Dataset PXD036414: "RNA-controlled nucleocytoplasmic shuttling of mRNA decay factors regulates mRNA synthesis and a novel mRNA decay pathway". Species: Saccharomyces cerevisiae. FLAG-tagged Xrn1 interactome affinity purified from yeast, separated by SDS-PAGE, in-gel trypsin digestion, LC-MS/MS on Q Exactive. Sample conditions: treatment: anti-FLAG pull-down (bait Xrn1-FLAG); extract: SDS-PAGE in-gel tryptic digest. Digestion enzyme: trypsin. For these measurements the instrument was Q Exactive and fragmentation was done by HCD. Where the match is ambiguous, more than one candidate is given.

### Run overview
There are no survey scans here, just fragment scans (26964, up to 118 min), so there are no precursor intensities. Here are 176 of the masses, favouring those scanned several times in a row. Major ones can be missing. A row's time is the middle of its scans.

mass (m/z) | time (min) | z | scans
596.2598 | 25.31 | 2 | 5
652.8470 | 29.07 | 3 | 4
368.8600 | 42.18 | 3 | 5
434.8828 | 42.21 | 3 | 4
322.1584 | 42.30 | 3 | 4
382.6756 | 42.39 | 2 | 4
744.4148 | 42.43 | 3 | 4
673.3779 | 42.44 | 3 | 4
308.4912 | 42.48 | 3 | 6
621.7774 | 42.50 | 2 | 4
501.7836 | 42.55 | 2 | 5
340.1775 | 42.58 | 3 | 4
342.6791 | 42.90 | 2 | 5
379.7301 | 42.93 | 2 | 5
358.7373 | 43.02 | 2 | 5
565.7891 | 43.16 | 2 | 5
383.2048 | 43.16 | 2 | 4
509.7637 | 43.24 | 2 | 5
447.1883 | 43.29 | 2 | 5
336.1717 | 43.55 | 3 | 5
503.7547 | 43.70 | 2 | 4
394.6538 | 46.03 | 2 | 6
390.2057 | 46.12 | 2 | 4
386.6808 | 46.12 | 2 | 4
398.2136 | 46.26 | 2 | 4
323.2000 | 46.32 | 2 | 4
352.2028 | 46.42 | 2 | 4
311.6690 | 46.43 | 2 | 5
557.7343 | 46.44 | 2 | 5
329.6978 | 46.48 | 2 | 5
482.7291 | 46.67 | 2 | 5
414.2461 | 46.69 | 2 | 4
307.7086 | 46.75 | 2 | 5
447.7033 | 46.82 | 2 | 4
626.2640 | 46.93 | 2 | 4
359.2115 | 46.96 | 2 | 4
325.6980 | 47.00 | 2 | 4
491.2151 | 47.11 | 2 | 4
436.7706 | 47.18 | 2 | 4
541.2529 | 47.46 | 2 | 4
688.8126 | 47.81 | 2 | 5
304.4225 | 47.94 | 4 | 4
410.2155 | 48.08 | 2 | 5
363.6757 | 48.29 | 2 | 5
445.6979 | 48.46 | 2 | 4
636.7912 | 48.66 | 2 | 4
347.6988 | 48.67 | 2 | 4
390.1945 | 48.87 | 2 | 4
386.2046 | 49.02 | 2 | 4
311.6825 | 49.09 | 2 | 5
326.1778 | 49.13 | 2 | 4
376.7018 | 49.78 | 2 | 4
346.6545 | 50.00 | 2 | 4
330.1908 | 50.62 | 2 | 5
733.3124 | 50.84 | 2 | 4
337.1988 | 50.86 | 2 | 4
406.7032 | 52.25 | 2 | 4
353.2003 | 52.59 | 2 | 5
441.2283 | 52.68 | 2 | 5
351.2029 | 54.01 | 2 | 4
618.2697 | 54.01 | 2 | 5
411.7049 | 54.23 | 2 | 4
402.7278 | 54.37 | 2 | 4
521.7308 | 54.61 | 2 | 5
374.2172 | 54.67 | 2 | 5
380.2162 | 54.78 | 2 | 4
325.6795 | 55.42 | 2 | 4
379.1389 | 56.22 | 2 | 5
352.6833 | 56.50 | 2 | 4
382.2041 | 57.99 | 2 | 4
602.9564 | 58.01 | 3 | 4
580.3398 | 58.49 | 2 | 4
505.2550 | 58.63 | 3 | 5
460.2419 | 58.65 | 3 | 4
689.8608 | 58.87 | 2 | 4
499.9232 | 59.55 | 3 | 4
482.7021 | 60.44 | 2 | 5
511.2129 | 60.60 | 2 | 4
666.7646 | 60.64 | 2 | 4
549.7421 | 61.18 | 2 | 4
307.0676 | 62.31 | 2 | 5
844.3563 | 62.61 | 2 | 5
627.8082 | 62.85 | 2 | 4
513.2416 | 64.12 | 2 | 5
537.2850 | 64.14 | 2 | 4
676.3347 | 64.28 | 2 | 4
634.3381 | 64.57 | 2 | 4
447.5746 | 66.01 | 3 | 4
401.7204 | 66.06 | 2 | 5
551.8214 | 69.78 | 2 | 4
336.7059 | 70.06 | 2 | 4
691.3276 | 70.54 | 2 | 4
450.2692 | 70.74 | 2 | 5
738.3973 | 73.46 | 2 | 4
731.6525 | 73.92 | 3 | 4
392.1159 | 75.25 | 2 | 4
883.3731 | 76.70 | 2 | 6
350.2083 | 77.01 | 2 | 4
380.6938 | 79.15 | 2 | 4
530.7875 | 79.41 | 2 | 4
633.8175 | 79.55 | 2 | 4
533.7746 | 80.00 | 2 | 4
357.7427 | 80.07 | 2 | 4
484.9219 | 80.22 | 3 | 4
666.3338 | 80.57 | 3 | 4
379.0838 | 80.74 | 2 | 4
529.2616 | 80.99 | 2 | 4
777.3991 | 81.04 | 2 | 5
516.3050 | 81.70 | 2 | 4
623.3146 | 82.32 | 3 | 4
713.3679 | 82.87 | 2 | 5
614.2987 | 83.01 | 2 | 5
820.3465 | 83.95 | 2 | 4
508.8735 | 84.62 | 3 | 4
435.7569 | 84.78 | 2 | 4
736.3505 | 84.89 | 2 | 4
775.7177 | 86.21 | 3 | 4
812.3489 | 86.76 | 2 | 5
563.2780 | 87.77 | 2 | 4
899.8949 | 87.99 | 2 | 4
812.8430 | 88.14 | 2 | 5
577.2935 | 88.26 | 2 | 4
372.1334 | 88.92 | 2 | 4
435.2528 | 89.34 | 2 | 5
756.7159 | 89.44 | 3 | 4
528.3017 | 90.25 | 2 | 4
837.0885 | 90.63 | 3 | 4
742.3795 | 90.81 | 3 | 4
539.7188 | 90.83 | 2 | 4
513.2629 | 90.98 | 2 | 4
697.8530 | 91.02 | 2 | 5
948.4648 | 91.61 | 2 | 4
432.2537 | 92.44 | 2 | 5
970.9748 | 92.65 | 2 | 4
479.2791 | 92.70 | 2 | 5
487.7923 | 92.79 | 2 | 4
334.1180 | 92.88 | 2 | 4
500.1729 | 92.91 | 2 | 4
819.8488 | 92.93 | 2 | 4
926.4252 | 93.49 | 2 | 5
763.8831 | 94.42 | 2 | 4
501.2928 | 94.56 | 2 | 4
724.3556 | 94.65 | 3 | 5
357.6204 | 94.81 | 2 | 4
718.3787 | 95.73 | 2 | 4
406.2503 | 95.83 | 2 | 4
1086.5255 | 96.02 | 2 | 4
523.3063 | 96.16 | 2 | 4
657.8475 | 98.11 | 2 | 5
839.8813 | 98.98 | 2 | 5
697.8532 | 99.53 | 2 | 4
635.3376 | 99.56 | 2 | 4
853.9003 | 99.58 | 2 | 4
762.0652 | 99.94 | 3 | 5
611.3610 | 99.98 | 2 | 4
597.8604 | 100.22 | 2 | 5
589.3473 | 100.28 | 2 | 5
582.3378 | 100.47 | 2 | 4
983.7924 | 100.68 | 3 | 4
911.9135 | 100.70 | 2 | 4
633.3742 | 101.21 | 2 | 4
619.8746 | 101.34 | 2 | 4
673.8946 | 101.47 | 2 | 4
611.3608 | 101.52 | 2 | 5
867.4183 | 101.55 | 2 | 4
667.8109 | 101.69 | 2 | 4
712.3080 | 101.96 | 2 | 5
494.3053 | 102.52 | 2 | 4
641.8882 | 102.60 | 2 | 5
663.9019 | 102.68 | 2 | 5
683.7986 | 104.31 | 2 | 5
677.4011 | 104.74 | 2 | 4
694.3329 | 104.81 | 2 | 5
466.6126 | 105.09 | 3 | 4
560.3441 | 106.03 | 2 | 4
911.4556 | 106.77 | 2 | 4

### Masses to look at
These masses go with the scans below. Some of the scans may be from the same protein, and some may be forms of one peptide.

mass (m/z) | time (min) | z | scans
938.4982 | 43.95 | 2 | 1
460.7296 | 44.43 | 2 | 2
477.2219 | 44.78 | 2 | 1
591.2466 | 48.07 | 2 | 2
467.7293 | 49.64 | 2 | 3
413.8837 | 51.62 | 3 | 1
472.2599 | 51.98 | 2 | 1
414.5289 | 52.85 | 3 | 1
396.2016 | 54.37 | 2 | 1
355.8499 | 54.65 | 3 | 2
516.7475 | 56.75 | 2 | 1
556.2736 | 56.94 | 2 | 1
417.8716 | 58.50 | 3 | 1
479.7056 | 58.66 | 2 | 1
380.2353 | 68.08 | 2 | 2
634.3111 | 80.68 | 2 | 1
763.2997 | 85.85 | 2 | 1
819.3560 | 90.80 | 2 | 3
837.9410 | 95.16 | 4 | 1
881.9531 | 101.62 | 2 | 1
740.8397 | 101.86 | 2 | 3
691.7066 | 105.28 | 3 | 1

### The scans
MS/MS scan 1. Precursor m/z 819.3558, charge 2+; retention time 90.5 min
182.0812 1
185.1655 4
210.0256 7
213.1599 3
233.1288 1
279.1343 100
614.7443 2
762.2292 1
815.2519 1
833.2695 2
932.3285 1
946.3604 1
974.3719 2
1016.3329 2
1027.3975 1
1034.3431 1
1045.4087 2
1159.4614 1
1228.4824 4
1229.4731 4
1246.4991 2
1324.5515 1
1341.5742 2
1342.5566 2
Annotation: none
Best match: unknown

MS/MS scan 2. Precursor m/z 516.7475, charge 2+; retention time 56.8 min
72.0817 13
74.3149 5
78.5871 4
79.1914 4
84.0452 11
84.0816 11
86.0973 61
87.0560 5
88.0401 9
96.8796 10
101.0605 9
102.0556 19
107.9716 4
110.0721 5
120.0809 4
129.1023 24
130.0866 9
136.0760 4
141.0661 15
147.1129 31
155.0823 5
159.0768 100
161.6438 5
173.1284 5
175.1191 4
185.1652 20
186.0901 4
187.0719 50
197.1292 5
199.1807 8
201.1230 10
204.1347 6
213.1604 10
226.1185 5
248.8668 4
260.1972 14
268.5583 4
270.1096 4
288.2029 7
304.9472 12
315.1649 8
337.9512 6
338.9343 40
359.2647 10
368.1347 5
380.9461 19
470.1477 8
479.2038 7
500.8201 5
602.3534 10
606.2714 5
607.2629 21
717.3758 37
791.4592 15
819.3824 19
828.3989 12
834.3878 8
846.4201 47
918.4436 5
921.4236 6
Annotation: {"147.1129": "y1 +K", "260.1972": "y2 +I", "359.2647": "y3 +V", "602.3534": "y5 +NE", "717.3758": "y6 +D", "846.4201": "y7 +E", "187.0719": "b2 +DA", "129.1023": "y1-H2O", "130.0866": "y1-NH3", "828.3989": "y7-H2O", "88.0401": "a1", "159.0768": "a2", "185.1652": "internal VI-CO", "213.1604": "internal VI", "72.0817": "V immonium", "84.0452": "E-H2O immonium", "84.0816": "K-NH3 immonium", "86.0973": "L/I immonium", "87.0560": "N immonium", "102.0556": "E immonium"}
Best match: DAEDNEVIK
Estimated confidence: high
Other possibilities: -
From: Eukaryotic peptide chain release factor subunit 1 (SUP45, P12385)

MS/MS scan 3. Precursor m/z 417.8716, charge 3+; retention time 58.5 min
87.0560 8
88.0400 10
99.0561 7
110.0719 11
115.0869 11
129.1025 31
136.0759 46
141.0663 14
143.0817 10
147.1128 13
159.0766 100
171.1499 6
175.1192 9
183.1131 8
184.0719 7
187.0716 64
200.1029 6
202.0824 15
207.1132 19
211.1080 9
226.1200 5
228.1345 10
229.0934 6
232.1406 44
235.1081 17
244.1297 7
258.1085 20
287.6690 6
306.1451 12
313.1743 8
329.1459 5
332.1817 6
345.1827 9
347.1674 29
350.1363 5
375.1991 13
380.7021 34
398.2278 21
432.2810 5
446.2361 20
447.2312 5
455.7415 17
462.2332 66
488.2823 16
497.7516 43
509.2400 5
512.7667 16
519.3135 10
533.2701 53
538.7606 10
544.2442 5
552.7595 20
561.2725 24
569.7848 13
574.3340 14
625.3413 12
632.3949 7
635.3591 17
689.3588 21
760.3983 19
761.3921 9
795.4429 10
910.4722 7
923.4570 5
Annotation: none
Best match: unidentified

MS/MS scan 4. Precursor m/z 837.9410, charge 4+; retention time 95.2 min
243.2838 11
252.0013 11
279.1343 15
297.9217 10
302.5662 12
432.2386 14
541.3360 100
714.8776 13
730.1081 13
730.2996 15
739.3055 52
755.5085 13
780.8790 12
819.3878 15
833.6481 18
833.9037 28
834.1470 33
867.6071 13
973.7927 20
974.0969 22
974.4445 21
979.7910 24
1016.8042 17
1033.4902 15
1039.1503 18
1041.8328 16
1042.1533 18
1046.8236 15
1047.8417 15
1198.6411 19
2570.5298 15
Annotation: none
Best match: unknown

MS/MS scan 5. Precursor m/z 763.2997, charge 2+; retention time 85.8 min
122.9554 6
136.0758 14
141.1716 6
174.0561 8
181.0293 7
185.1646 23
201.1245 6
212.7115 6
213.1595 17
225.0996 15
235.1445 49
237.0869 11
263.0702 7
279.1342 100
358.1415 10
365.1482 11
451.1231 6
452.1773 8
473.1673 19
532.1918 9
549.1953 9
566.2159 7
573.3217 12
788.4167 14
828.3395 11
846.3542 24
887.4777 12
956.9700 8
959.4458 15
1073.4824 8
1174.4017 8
Annotation: none
Best match: unassigned

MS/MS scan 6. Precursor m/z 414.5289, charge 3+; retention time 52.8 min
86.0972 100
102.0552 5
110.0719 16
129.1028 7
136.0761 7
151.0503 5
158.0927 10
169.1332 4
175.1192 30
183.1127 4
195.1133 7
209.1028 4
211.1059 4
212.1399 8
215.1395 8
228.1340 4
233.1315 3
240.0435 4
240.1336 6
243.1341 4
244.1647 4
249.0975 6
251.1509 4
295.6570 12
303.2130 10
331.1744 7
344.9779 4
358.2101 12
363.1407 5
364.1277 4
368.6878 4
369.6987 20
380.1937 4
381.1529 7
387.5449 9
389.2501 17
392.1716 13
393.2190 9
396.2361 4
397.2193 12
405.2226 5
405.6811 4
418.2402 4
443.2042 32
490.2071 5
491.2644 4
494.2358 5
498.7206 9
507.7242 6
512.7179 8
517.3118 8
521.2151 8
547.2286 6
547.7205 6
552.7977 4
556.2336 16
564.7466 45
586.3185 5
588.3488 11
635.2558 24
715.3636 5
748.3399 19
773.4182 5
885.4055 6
Annotation: {"175.1192": "y1 +R", "392.1716": "y3 +GC(+57.02)", "521.2151": "y4 +E", "635.2558": "y5 +N", "748.3399": "y6 +L", "885.4055": "y7 +H", "443.2042": "y7²⁺", "507.7242": "y8²⁺ +E", "564.7466": "y9²⁺ +N", "228.1340": "b2 +IN", "494.2358": "b4 +EH", "158.0927": "y1-NH3", "498.7206": "y8-H2O²⁺", "556.2336": "y9-NH3²⁺", "211.1059": "b2-NH3", "251.1509": "internal HL", "363.1407": "internal NEH-H2O", "380.1937": "internal EHL", "381.1529": "internal NEH", "86.0972": "L/I immonium", "102.0552": "E immonium", "110.0719": "H immonium"}
Best match: INEHLNEGC(+57.02)R
Estimated confidence: high
Other possibilities: -
From: ER-derived vesicles protein ERV46 (ERV46, P39727)

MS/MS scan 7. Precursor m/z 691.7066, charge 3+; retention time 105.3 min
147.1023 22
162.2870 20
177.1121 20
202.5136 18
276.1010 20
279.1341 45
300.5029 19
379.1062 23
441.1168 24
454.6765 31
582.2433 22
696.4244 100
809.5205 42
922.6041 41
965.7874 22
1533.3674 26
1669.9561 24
Annotation: {"696.4244": "y6", "809.5205": "y7 +L", "922.6041": "y8 +I"}
Best match: C(+57.02)ALDETAM(+15.99)QIILPPLIEK at M+2
Estimated confidence: low
Other possibilities: -
From: Importin subunit beta-2 (KAP104, P38217), if the peptide is right

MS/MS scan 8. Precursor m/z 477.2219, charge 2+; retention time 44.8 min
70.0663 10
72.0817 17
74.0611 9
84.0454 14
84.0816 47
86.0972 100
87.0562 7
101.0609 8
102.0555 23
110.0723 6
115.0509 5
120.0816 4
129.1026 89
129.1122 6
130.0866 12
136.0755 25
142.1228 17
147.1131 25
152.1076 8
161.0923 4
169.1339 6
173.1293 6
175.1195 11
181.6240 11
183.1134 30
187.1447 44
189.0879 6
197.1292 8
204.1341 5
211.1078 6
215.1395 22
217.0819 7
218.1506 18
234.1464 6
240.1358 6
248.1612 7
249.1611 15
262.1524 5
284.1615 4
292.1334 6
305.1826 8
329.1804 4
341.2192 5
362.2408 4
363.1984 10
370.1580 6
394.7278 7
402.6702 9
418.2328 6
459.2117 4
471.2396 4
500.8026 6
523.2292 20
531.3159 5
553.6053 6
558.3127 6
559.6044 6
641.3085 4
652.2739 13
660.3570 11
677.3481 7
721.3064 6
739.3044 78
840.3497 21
Annotation: {"175.1195": "y1 +R", "262.1524": "y2 +S", "363.1984": "y3 +T", "523.2292": "y4 +C(+57.02)", "652.2739": "y5 +E", "739.3044": "y6 +S", "370.1580": "y6²⁺", "840.3497": "y7 +T", "215.1395": "b2 +LT", "721.3064": "y6-H2O", "197.1292": "b2-H2O", "284.1615": "b3-H2O", "187.1447": "a2", "74.0611": "T immonium", "84.0454": "E-H2O immonium", "86.0972": "L/I immonium", "102.0555": "E immonium", "129.1122": "R immonium"}
Best match: LTSEC(+57.02)TSR
Estimated confidence: high
Other possibilities: -
From: Importin subunit beta-3 (PSE1, P32337)

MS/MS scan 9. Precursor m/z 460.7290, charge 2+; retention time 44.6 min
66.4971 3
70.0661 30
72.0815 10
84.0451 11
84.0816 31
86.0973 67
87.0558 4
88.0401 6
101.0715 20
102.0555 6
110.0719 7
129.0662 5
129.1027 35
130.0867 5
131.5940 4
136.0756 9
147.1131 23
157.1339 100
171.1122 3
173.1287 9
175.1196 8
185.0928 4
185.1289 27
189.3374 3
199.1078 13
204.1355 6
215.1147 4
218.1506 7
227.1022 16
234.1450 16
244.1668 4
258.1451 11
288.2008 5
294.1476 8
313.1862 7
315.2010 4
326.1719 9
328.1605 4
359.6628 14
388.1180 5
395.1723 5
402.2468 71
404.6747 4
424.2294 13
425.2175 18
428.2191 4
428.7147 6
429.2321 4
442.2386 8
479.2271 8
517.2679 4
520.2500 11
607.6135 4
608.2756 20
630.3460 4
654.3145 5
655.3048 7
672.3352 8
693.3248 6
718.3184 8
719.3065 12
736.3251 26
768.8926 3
Annotation: {"147.1131": "y1 +K", "204.1355": "y2 +G", "479.2271": "y4 +M(+15.99)Q", "608.2756": "y5 +E", "736.3251": "y6 +Q", "425.2175": "y7²⁺ +I", "185.1289": "b2 +AI", "313.1862": "b3 +Q", "129.1027": "y1-H2O", "130.0867": "y1-NH3", "672.3352": "y6-CH4SO", "718.3184": "y6-H2O", "719.3065": "y6-NH3", "359.6628": "y6-H2O²⁺", "157.1339": "a2", "84.0451": "E-H2O immonium", "84.0816": "K-NH3 immonium", "86.0973": "L/I immonium", "101.0715": "Q immonium", "102.0555": "E immonium"}
Best match: AIQEM(+15.99)QGK
Estimated confidence: high
Other possibilities: -
From: Nuclear localization sequence-binding protein (NSR1, P27476)

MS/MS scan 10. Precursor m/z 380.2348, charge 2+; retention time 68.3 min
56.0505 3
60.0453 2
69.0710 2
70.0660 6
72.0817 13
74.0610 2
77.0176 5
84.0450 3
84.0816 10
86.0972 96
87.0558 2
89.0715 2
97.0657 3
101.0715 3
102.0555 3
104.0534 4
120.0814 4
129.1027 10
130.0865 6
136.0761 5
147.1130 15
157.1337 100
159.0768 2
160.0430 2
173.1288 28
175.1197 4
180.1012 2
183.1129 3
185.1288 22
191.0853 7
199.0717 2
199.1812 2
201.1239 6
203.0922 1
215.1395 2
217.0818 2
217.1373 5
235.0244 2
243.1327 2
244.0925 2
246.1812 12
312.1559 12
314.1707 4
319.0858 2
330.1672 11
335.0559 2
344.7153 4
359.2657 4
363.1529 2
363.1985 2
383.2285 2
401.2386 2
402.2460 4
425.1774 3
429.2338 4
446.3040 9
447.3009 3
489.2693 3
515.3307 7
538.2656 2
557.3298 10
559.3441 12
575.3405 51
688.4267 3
Annotation: {"147.1130": "y1 +K", "246.1812": "y2 +V", "359.2657": "y3 +L", "575.3405": "y5 +ES", "688.4267": "y6 +I", "344.7153": "y6²⁺", "185.1288": "b2 +AI", "314.1707": "b3 +E", "129.1027": "y1-H2O", "130.0865": "y1-NH3", "215.1395": "y4-NH3²⁺", "557.3298": "y5-H2O", "157.1337": "a2", "173.1288": "internal SL-CO", "183.1129": "internal SL-H2O", "199.0717": "internal ES-H2O", "201.1239": "internal SL", "217.0818": "internal ES", "243.1327": "internal IE", "312.1559": "internal IES-H2O", "330.1672": "internal IES", "429.2338": "internal ESLV", "60.0453": "S immonium", "72.0817": "V immonium", "84.0450": "E-H2O immonium", "84.0816": "K-NH3 immonium", "86.0972": "L/I immonium", "102.0555": "E immonium"}
Best match: AIESLVK
Estimated confidence: high
Other possibilities: -
From: Protein disulfide-isomerase (PDI1, P17967)

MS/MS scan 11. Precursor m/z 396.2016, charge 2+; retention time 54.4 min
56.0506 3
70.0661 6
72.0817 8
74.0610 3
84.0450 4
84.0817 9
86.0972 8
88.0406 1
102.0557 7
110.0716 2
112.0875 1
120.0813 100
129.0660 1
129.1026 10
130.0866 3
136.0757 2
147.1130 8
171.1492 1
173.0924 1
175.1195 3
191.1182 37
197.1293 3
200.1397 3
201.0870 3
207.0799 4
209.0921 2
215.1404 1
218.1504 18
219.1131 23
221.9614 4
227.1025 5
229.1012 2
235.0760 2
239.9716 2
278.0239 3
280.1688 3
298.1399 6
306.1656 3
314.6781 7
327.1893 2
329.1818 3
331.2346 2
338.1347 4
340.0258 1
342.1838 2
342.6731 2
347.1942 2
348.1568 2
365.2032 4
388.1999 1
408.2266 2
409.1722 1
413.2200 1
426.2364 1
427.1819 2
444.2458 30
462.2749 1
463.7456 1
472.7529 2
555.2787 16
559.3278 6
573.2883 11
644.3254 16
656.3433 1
Annotation: {"147.1130": "y1 +K", "218.1504": "y2 +A", "347.1942": "y3 +E", "444.2458": "y4 +P", "573.2883": "y5 +E", "644.3254": "y6 +A", "219.1131": "b2 +FA", "348.1568": "b3 +E", "129.1026": "y1-H2O", "130.0866": "y1-NH3", "200.1397": "y2-H2O", "329.1818": "y3-H2O", "426.2364": "y4-H2O", "555.2787": "y5-H2O", "191.1182": "a2", "173.0924": "internal AE-CO", "201.0870": "internal AE", "209.0921": "internal EP-H2O", "227.1025": "internal EP", "298.1399": "internal AEP", "427.1819": "internal AEPE", "70.0661": "P immonium", "84.0450": "E-H2O immonium", "84.0817": "K-NH3 immonium", "102.0557": "E immonium", "120.0813": "F immonium"}
Best match: FAEPEAK
Estimated confidence: high
Other possibilities: -
From: Eukaryotic peptide chain release factor subunit 1 (SUP45, P12385)

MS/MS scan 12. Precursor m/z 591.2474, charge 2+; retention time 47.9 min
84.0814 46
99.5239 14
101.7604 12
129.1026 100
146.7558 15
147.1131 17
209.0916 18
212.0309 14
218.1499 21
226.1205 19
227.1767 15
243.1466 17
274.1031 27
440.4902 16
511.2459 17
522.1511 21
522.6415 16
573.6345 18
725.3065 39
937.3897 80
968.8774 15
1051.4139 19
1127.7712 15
Annotation: none
Best match: none found

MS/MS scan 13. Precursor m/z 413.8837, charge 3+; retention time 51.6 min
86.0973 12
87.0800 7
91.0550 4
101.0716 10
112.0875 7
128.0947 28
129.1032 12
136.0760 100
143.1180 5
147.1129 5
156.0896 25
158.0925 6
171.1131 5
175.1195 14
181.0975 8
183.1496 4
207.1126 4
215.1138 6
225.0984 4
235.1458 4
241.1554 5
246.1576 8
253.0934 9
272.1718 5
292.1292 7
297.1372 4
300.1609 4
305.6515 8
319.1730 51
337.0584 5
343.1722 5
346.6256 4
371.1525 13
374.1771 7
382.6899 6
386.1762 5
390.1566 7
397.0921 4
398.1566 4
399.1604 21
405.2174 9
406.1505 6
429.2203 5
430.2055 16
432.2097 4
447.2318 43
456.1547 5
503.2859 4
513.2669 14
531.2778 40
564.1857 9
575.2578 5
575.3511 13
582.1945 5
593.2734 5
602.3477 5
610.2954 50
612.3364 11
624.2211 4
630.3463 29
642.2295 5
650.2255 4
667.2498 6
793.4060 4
Annotation: {"175.1195": "y1 +R", "319.1730": "y3 +GS", "447.2318": "y4 +Q", "610.2954": "y5 +Y", "305.6515": "y5²⁺", "432.2097": "b4", "531.2778": "b5 +V", "630.3463": "b6 +V", "793.4060": "b7 +Y", "158.0925": "y1-NH3", "429.2203": "y4-H2O", "430.2055": "y4-NH3", "215.1138": "y4-H2O²⁺", "593.2734": "y5-NH3", "297.1372": "y5-NH3²⁺", "513.2669": "b5-H2O", "612.3364": "b6-H2O", "503.2859": "a5", "602.3477": "a6", "292.1292": "internal YQ", "101.0716": "Q immonium", "112.0875": "R-NH3 immonium", "136.0760": "Y immonium"}
Best match: KSESVVYQGSR
Estimated confidence: high
Other possibilities: -
From: Protein disulfide-isomerase (PDI1, P17967)

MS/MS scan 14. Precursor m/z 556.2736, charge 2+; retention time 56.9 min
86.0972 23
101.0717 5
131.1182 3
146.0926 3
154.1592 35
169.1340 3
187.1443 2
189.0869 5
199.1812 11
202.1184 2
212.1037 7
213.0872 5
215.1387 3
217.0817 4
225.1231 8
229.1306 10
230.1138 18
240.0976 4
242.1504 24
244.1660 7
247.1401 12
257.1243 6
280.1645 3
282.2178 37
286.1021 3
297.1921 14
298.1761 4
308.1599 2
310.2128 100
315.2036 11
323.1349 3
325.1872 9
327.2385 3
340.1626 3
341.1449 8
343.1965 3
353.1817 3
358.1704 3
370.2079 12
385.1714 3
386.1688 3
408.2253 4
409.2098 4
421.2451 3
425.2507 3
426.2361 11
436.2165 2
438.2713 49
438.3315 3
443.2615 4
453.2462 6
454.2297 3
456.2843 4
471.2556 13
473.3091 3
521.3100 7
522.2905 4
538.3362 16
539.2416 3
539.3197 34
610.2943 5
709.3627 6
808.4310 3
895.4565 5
Annotation: {"610.2943": "y5", "709.3627": "y6 +V", "808.4310": "y7 +V", "895.4565": "y8 +S", "217.0817": "b2 +SE", "286.1021": "b3-H2O", "385.1714": "b4-H2O", "189.0869": "a2", "101.0717": "Q immonium"}
Best match: SESVVYQGSR
Estimated confidence: fairly high
Other possibilities: -
From: Protein disulfide-isomerase (PDI1, P17967)

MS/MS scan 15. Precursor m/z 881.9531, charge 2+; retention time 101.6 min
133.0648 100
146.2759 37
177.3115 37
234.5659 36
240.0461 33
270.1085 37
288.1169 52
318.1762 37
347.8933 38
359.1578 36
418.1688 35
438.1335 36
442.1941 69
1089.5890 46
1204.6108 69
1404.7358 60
Annotation: {"1089.5890": "y10", "1204.6108": "y11 +D", "1404.7358": "y13 +TV", "288.1169": "b3 +(+42.01)-SSA", "359.1578": "b4 +A", "270.1085": "b3-H2O", "442.1941": "b5-H2O"}
Best match: (+42.01)-SSAATVDPNEAFGLITK
Estimated confidence: fairly high
Other possibilities: -
From: Tyrosine--tRNA ligase, cytoplasmic (TYS1, P36421)

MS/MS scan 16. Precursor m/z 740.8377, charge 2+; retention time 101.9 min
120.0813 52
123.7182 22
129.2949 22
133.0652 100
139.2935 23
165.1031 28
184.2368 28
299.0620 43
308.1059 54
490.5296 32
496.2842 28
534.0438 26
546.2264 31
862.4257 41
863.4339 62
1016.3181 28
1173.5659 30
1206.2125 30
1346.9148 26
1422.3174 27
Annotation: none
Best match: unidentified

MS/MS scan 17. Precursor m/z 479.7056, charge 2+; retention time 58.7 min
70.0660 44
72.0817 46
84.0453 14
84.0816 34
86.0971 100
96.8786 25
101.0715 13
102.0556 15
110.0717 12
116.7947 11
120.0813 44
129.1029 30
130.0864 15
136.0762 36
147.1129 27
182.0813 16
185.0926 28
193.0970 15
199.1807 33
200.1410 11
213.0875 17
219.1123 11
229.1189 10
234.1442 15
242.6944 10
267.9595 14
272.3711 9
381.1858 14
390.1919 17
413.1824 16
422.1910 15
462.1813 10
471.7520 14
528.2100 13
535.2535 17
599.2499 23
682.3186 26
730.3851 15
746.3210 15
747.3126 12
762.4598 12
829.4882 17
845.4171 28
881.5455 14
Annotation: {"147.1129": "y1 +K", "234.1442": "y2 +S", "381.1858": "y3 +M(+15.99)", "528.2100": "y4 +M(+15.99)", "599.2499": "y5 +A", "746.3210": "y6 +F", "422.1910": "y7²⁺ +P", "213.0875": "b2 +DP", "129.1029": "y1-H2O", "130.0864": "y1-NH3", "535.2535": "y5-CH4SO", "682.3186": "y6-CH4SO", "390.1919": "y7-CH4SO²⁺", "413.1824": "b4-H2O", "185.0926": "a2", "70.0660": "P immonium", "84.0816": "K-NH3 immonium", "120.0813": "F immonium"}
Best match: DPFAM(+15.99)M(+15.99)SK
Estimated confidence: high
Other possibilities: -
From: Protein translocation protein SEC63 (SEC63, P14906)

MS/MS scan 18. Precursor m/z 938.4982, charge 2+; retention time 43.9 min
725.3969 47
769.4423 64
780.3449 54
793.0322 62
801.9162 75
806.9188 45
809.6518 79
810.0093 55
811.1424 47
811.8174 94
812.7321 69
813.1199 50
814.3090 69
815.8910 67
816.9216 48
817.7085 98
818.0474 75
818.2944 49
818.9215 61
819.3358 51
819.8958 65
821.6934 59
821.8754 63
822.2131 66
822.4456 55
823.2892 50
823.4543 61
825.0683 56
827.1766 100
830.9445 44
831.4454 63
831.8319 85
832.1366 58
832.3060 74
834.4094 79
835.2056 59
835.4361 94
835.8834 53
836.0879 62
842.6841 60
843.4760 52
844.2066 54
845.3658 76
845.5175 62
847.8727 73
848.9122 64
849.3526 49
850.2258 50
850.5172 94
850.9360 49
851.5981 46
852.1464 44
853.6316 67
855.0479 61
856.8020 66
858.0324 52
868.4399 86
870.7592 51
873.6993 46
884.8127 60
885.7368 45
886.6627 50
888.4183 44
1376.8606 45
Annotation: none
Best match: unidentified

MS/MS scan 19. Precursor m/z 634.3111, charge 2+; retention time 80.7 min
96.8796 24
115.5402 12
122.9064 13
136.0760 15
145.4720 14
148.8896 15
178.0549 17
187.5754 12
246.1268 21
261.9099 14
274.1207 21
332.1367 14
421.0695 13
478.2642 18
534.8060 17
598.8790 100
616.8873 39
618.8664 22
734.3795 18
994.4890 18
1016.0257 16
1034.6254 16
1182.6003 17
Annotation: {"478.2642": "y4", "734.3795": "y7 +ANA", "994.4890": "y9 +LM(+15.99)", "274.1207": "b2 +IC(+57.02)", "246.1268": "a2"}
Best match: IC(+57.02)LM(+15.99)ANAPFSK
Estimated confidence: fairly high
Other possibilities: -
From: 2-(3-amino-3-carboxypropyl)histidine synthase subunit 2 (DPH2, P32461)

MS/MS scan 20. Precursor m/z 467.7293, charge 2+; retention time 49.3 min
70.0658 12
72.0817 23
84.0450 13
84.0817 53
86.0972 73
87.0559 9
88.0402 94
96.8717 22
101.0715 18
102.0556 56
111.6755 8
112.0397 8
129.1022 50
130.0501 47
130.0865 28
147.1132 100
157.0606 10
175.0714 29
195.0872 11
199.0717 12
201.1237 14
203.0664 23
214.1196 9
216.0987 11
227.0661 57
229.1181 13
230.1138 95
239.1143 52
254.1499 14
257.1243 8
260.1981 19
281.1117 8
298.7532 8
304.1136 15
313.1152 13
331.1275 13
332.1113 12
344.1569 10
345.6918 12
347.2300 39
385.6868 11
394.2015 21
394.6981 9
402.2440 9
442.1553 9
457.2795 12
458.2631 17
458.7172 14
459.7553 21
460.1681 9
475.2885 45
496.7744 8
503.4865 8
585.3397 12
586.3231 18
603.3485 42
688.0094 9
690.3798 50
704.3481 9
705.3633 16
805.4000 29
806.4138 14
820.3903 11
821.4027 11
Annotation: {"147.1132": "y1 +K", "260.1981": "y2 +I", "347.2300": "y3 +S", "475.2885": "y4 +Q", "603.3485": "y5 +Q", "690.3798": "y6 +S", "345.6918": "y6²⁺", "805.4000": "y7 +D", "130.0501": "b1 +(+42.01)-S", "332.1113": "b3 +DS", "460.1681": "b4 +Q", "129.1022": "y1-H2O", "130.0865": "y1-NH3", "457.2795": "y4-H2O", "458.2631": "y4-NH3", "585.3397": "y5-H2O", "586.3231": "y5-NH3", "394.2015": "y7-H2O²⁺", "394.6981": "y7-NH3²⁺", "227.0661": "b2-H2O", "442.1553": "b4-H2O", "102.0556": "a1", "304.1136": "a3", "175.0714": "internal DS-CO", "201.1237": "internal SI", "203.0664": "internal DS", "216.0987": "internal SQ", "257.1243": "internal QQ", "313.1152": "internal DSQ-H2O", "331.1275": "internal DSQ", "344.1569": "internal SQQ", "84.0450": "Q-NH3 immonium", "84.0817": "K-NH3 immonium", "86.0972": "L/I immonium", "88.0402": "D immonium", "101.0715": "Q immonium"}
Best match: (+42.01)-SDSQQSIK
Estimated confidence: high
Other possibilities: -
From: Elongation factor 3A (YEF3, P16521)

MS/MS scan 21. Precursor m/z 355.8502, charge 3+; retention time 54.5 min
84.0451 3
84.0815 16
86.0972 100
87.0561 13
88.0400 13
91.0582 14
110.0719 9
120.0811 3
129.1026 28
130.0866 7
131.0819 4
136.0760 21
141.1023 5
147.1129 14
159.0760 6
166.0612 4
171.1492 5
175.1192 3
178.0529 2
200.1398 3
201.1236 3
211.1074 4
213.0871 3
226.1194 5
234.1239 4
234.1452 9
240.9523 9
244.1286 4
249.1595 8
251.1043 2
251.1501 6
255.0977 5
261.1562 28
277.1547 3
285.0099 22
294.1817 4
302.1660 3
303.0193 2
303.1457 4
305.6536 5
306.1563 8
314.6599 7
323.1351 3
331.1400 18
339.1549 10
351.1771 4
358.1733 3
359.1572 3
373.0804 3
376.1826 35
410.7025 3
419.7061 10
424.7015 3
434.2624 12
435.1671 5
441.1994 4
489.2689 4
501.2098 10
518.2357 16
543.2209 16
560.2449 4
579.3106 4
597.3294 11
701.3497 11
Annotation: {"147.1129": "y1 +K", "261.1562": "y2 +N", "131.0819": "y2²⁺", "376.1826": "y3 +D", "489.2689": "y4 +I", "701.3497": "y6 +PD", "351.1771": "y6²⁺", "419.7061": "y7²⁺ +H", "129.1026": "y1-H2O", "130.0866": "y1-NH3", "244.1286": "y2-NH3", "358.1733": "y3-H2O", "359.1572": "y3-NH3", "410.7025": "y7-H2O²⁺", "211.1074": "b2-NH3", "560.2449": "b5-NH3", "87.0561": "a1", "200.1398": "a2", "213.0871": "internal PD", "251.1501": "internal LH", "441.1994": "internal PDID", "84.0815": "K-NH3 immonium", "86.0972": "L/I immonium", "88.0400": "D immonium", "110.0719": "H immonium"}
Best match: NLHPDIDNK
Estimated confidence: high
Other possibilities: -
From: Polyadenylate-binding protein, cytoplasmic and nuclear (PAB1, P04147)

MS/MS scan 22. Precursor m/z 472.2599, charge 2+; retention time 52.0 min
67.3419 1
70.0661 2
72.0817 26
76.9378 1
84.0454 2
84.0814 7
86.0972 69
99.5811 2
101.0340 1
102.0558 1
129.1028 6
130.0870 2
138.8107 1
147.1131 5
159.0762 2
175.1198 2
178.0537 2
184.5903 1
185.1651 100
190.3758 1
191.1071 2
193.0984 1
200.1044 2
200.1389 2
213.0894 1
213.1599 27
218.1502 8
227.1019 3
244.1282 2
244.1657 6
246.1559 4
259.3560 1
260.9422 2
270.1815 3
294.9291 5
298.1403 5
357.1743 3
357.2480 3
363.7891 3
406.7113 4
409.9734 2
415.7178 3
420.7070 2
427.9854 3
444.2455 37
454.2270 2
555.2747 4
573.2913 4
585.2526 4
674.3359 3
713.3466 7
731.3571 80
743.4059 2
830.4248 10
Annotation: {"147.1131": "y1 +K", "218.1502": "y2 +A", "444.2455": "y4 +PE", "573.2913": "y5 +E", "674.3359": "y6 +T", "731.3571": "y7 +G", "830.4248": "y8 +V", "415.7178": "y8²⁺", "213.1599": "b2 +LV", "270.1815": "b3 +G", "129.1028": "y1-H2O", "130.0870": "y1-NH3", "200.1389": "y2-H2O", "555.2747": "y5-H2O", "713.3466": "y7-H2O", "357.1743": "y7-H2O²⁺", "406.7113": "y8-H2O²⁺", "185.1651": "a2", "159.0762": "internal GT", "227.1019": "internal EP", "298.1403": "internal PEA", "70.0661": "P immonium", "72.0817": "V immonium", "84.0454": "E-H2O immonium", "84.0814": "K-NH3 immonium", "86.0972": "L/I immonium", "102.0558": "E immonium"}
Best match: LVGTEPEAK
Estimated confidence: high
Other possibilities: -
From: C-1-tetrahydrofolate synthase, cytoplasmic (ADE3, P07245)

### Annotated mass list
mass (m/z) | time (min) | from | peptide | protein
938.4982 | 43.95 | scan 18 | no label | -
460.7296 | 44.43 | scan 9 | AIQEM(+15.99)QGK | NSR1
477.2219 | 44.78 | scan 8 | LTSEC(+57.02)TSR | PSE1
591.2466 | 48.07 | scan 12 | no label | -
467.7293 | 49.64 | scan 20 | (+42.01)-SDSQQSIK | YEF3
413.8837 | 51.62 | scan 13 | KSESVVYQGSR | PDI1
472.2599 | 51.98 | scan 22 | LVGTEPEAK | ADE3
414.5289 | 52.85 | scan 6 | INEHLNEGC(+57.02)R | ERV46
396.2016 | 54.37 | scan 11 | FAEPEAK | SUP45
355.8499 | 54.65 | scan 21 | NLHPDIDNK | PAB1
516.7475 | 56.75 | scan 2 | DAEDNEVIK | SUP45
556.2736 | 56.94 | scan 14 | SESVVYQGSR | PDI1
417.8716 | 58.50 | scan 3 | no label | -
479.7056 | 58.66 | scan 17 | DPFAM(+15.99)M(+15.99)SK | SEC63
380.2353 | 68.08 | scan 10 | AIESLVK | PDI1
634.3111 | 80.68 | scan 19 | IC(+57.02)LM(+15.99)ANAPFSK | DPH2
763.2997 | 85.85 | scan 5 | no label | -
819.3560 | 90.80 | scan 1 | no label | -
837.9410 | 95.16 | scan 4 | no label | -
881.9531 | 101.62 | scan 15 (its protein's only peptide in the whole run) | (+42.01)-SSAATVDPNEAFGLITK | TYS1 (rests on one peptide)
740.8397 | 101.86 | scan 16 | no label | -
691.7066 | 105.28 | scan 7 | C(+57.02)ALDETAM(+15.99)QIILPPLIEK at M+2 (uncertain) | KAP104, if the peptide is right

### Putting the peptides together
- Scans 2 and 11: 2 peptides of Eukaryotic peptide chain release factor subunit 1 (SUP45, P12385). These scans cover residues 332-347 of its 437 residues.
- Scans 10, 13 and 14: 3 peptides of Protein disulfide-isomerase (PDI1, P17967). These scans cover residues 348-354 and 461-471 of its 522 residues.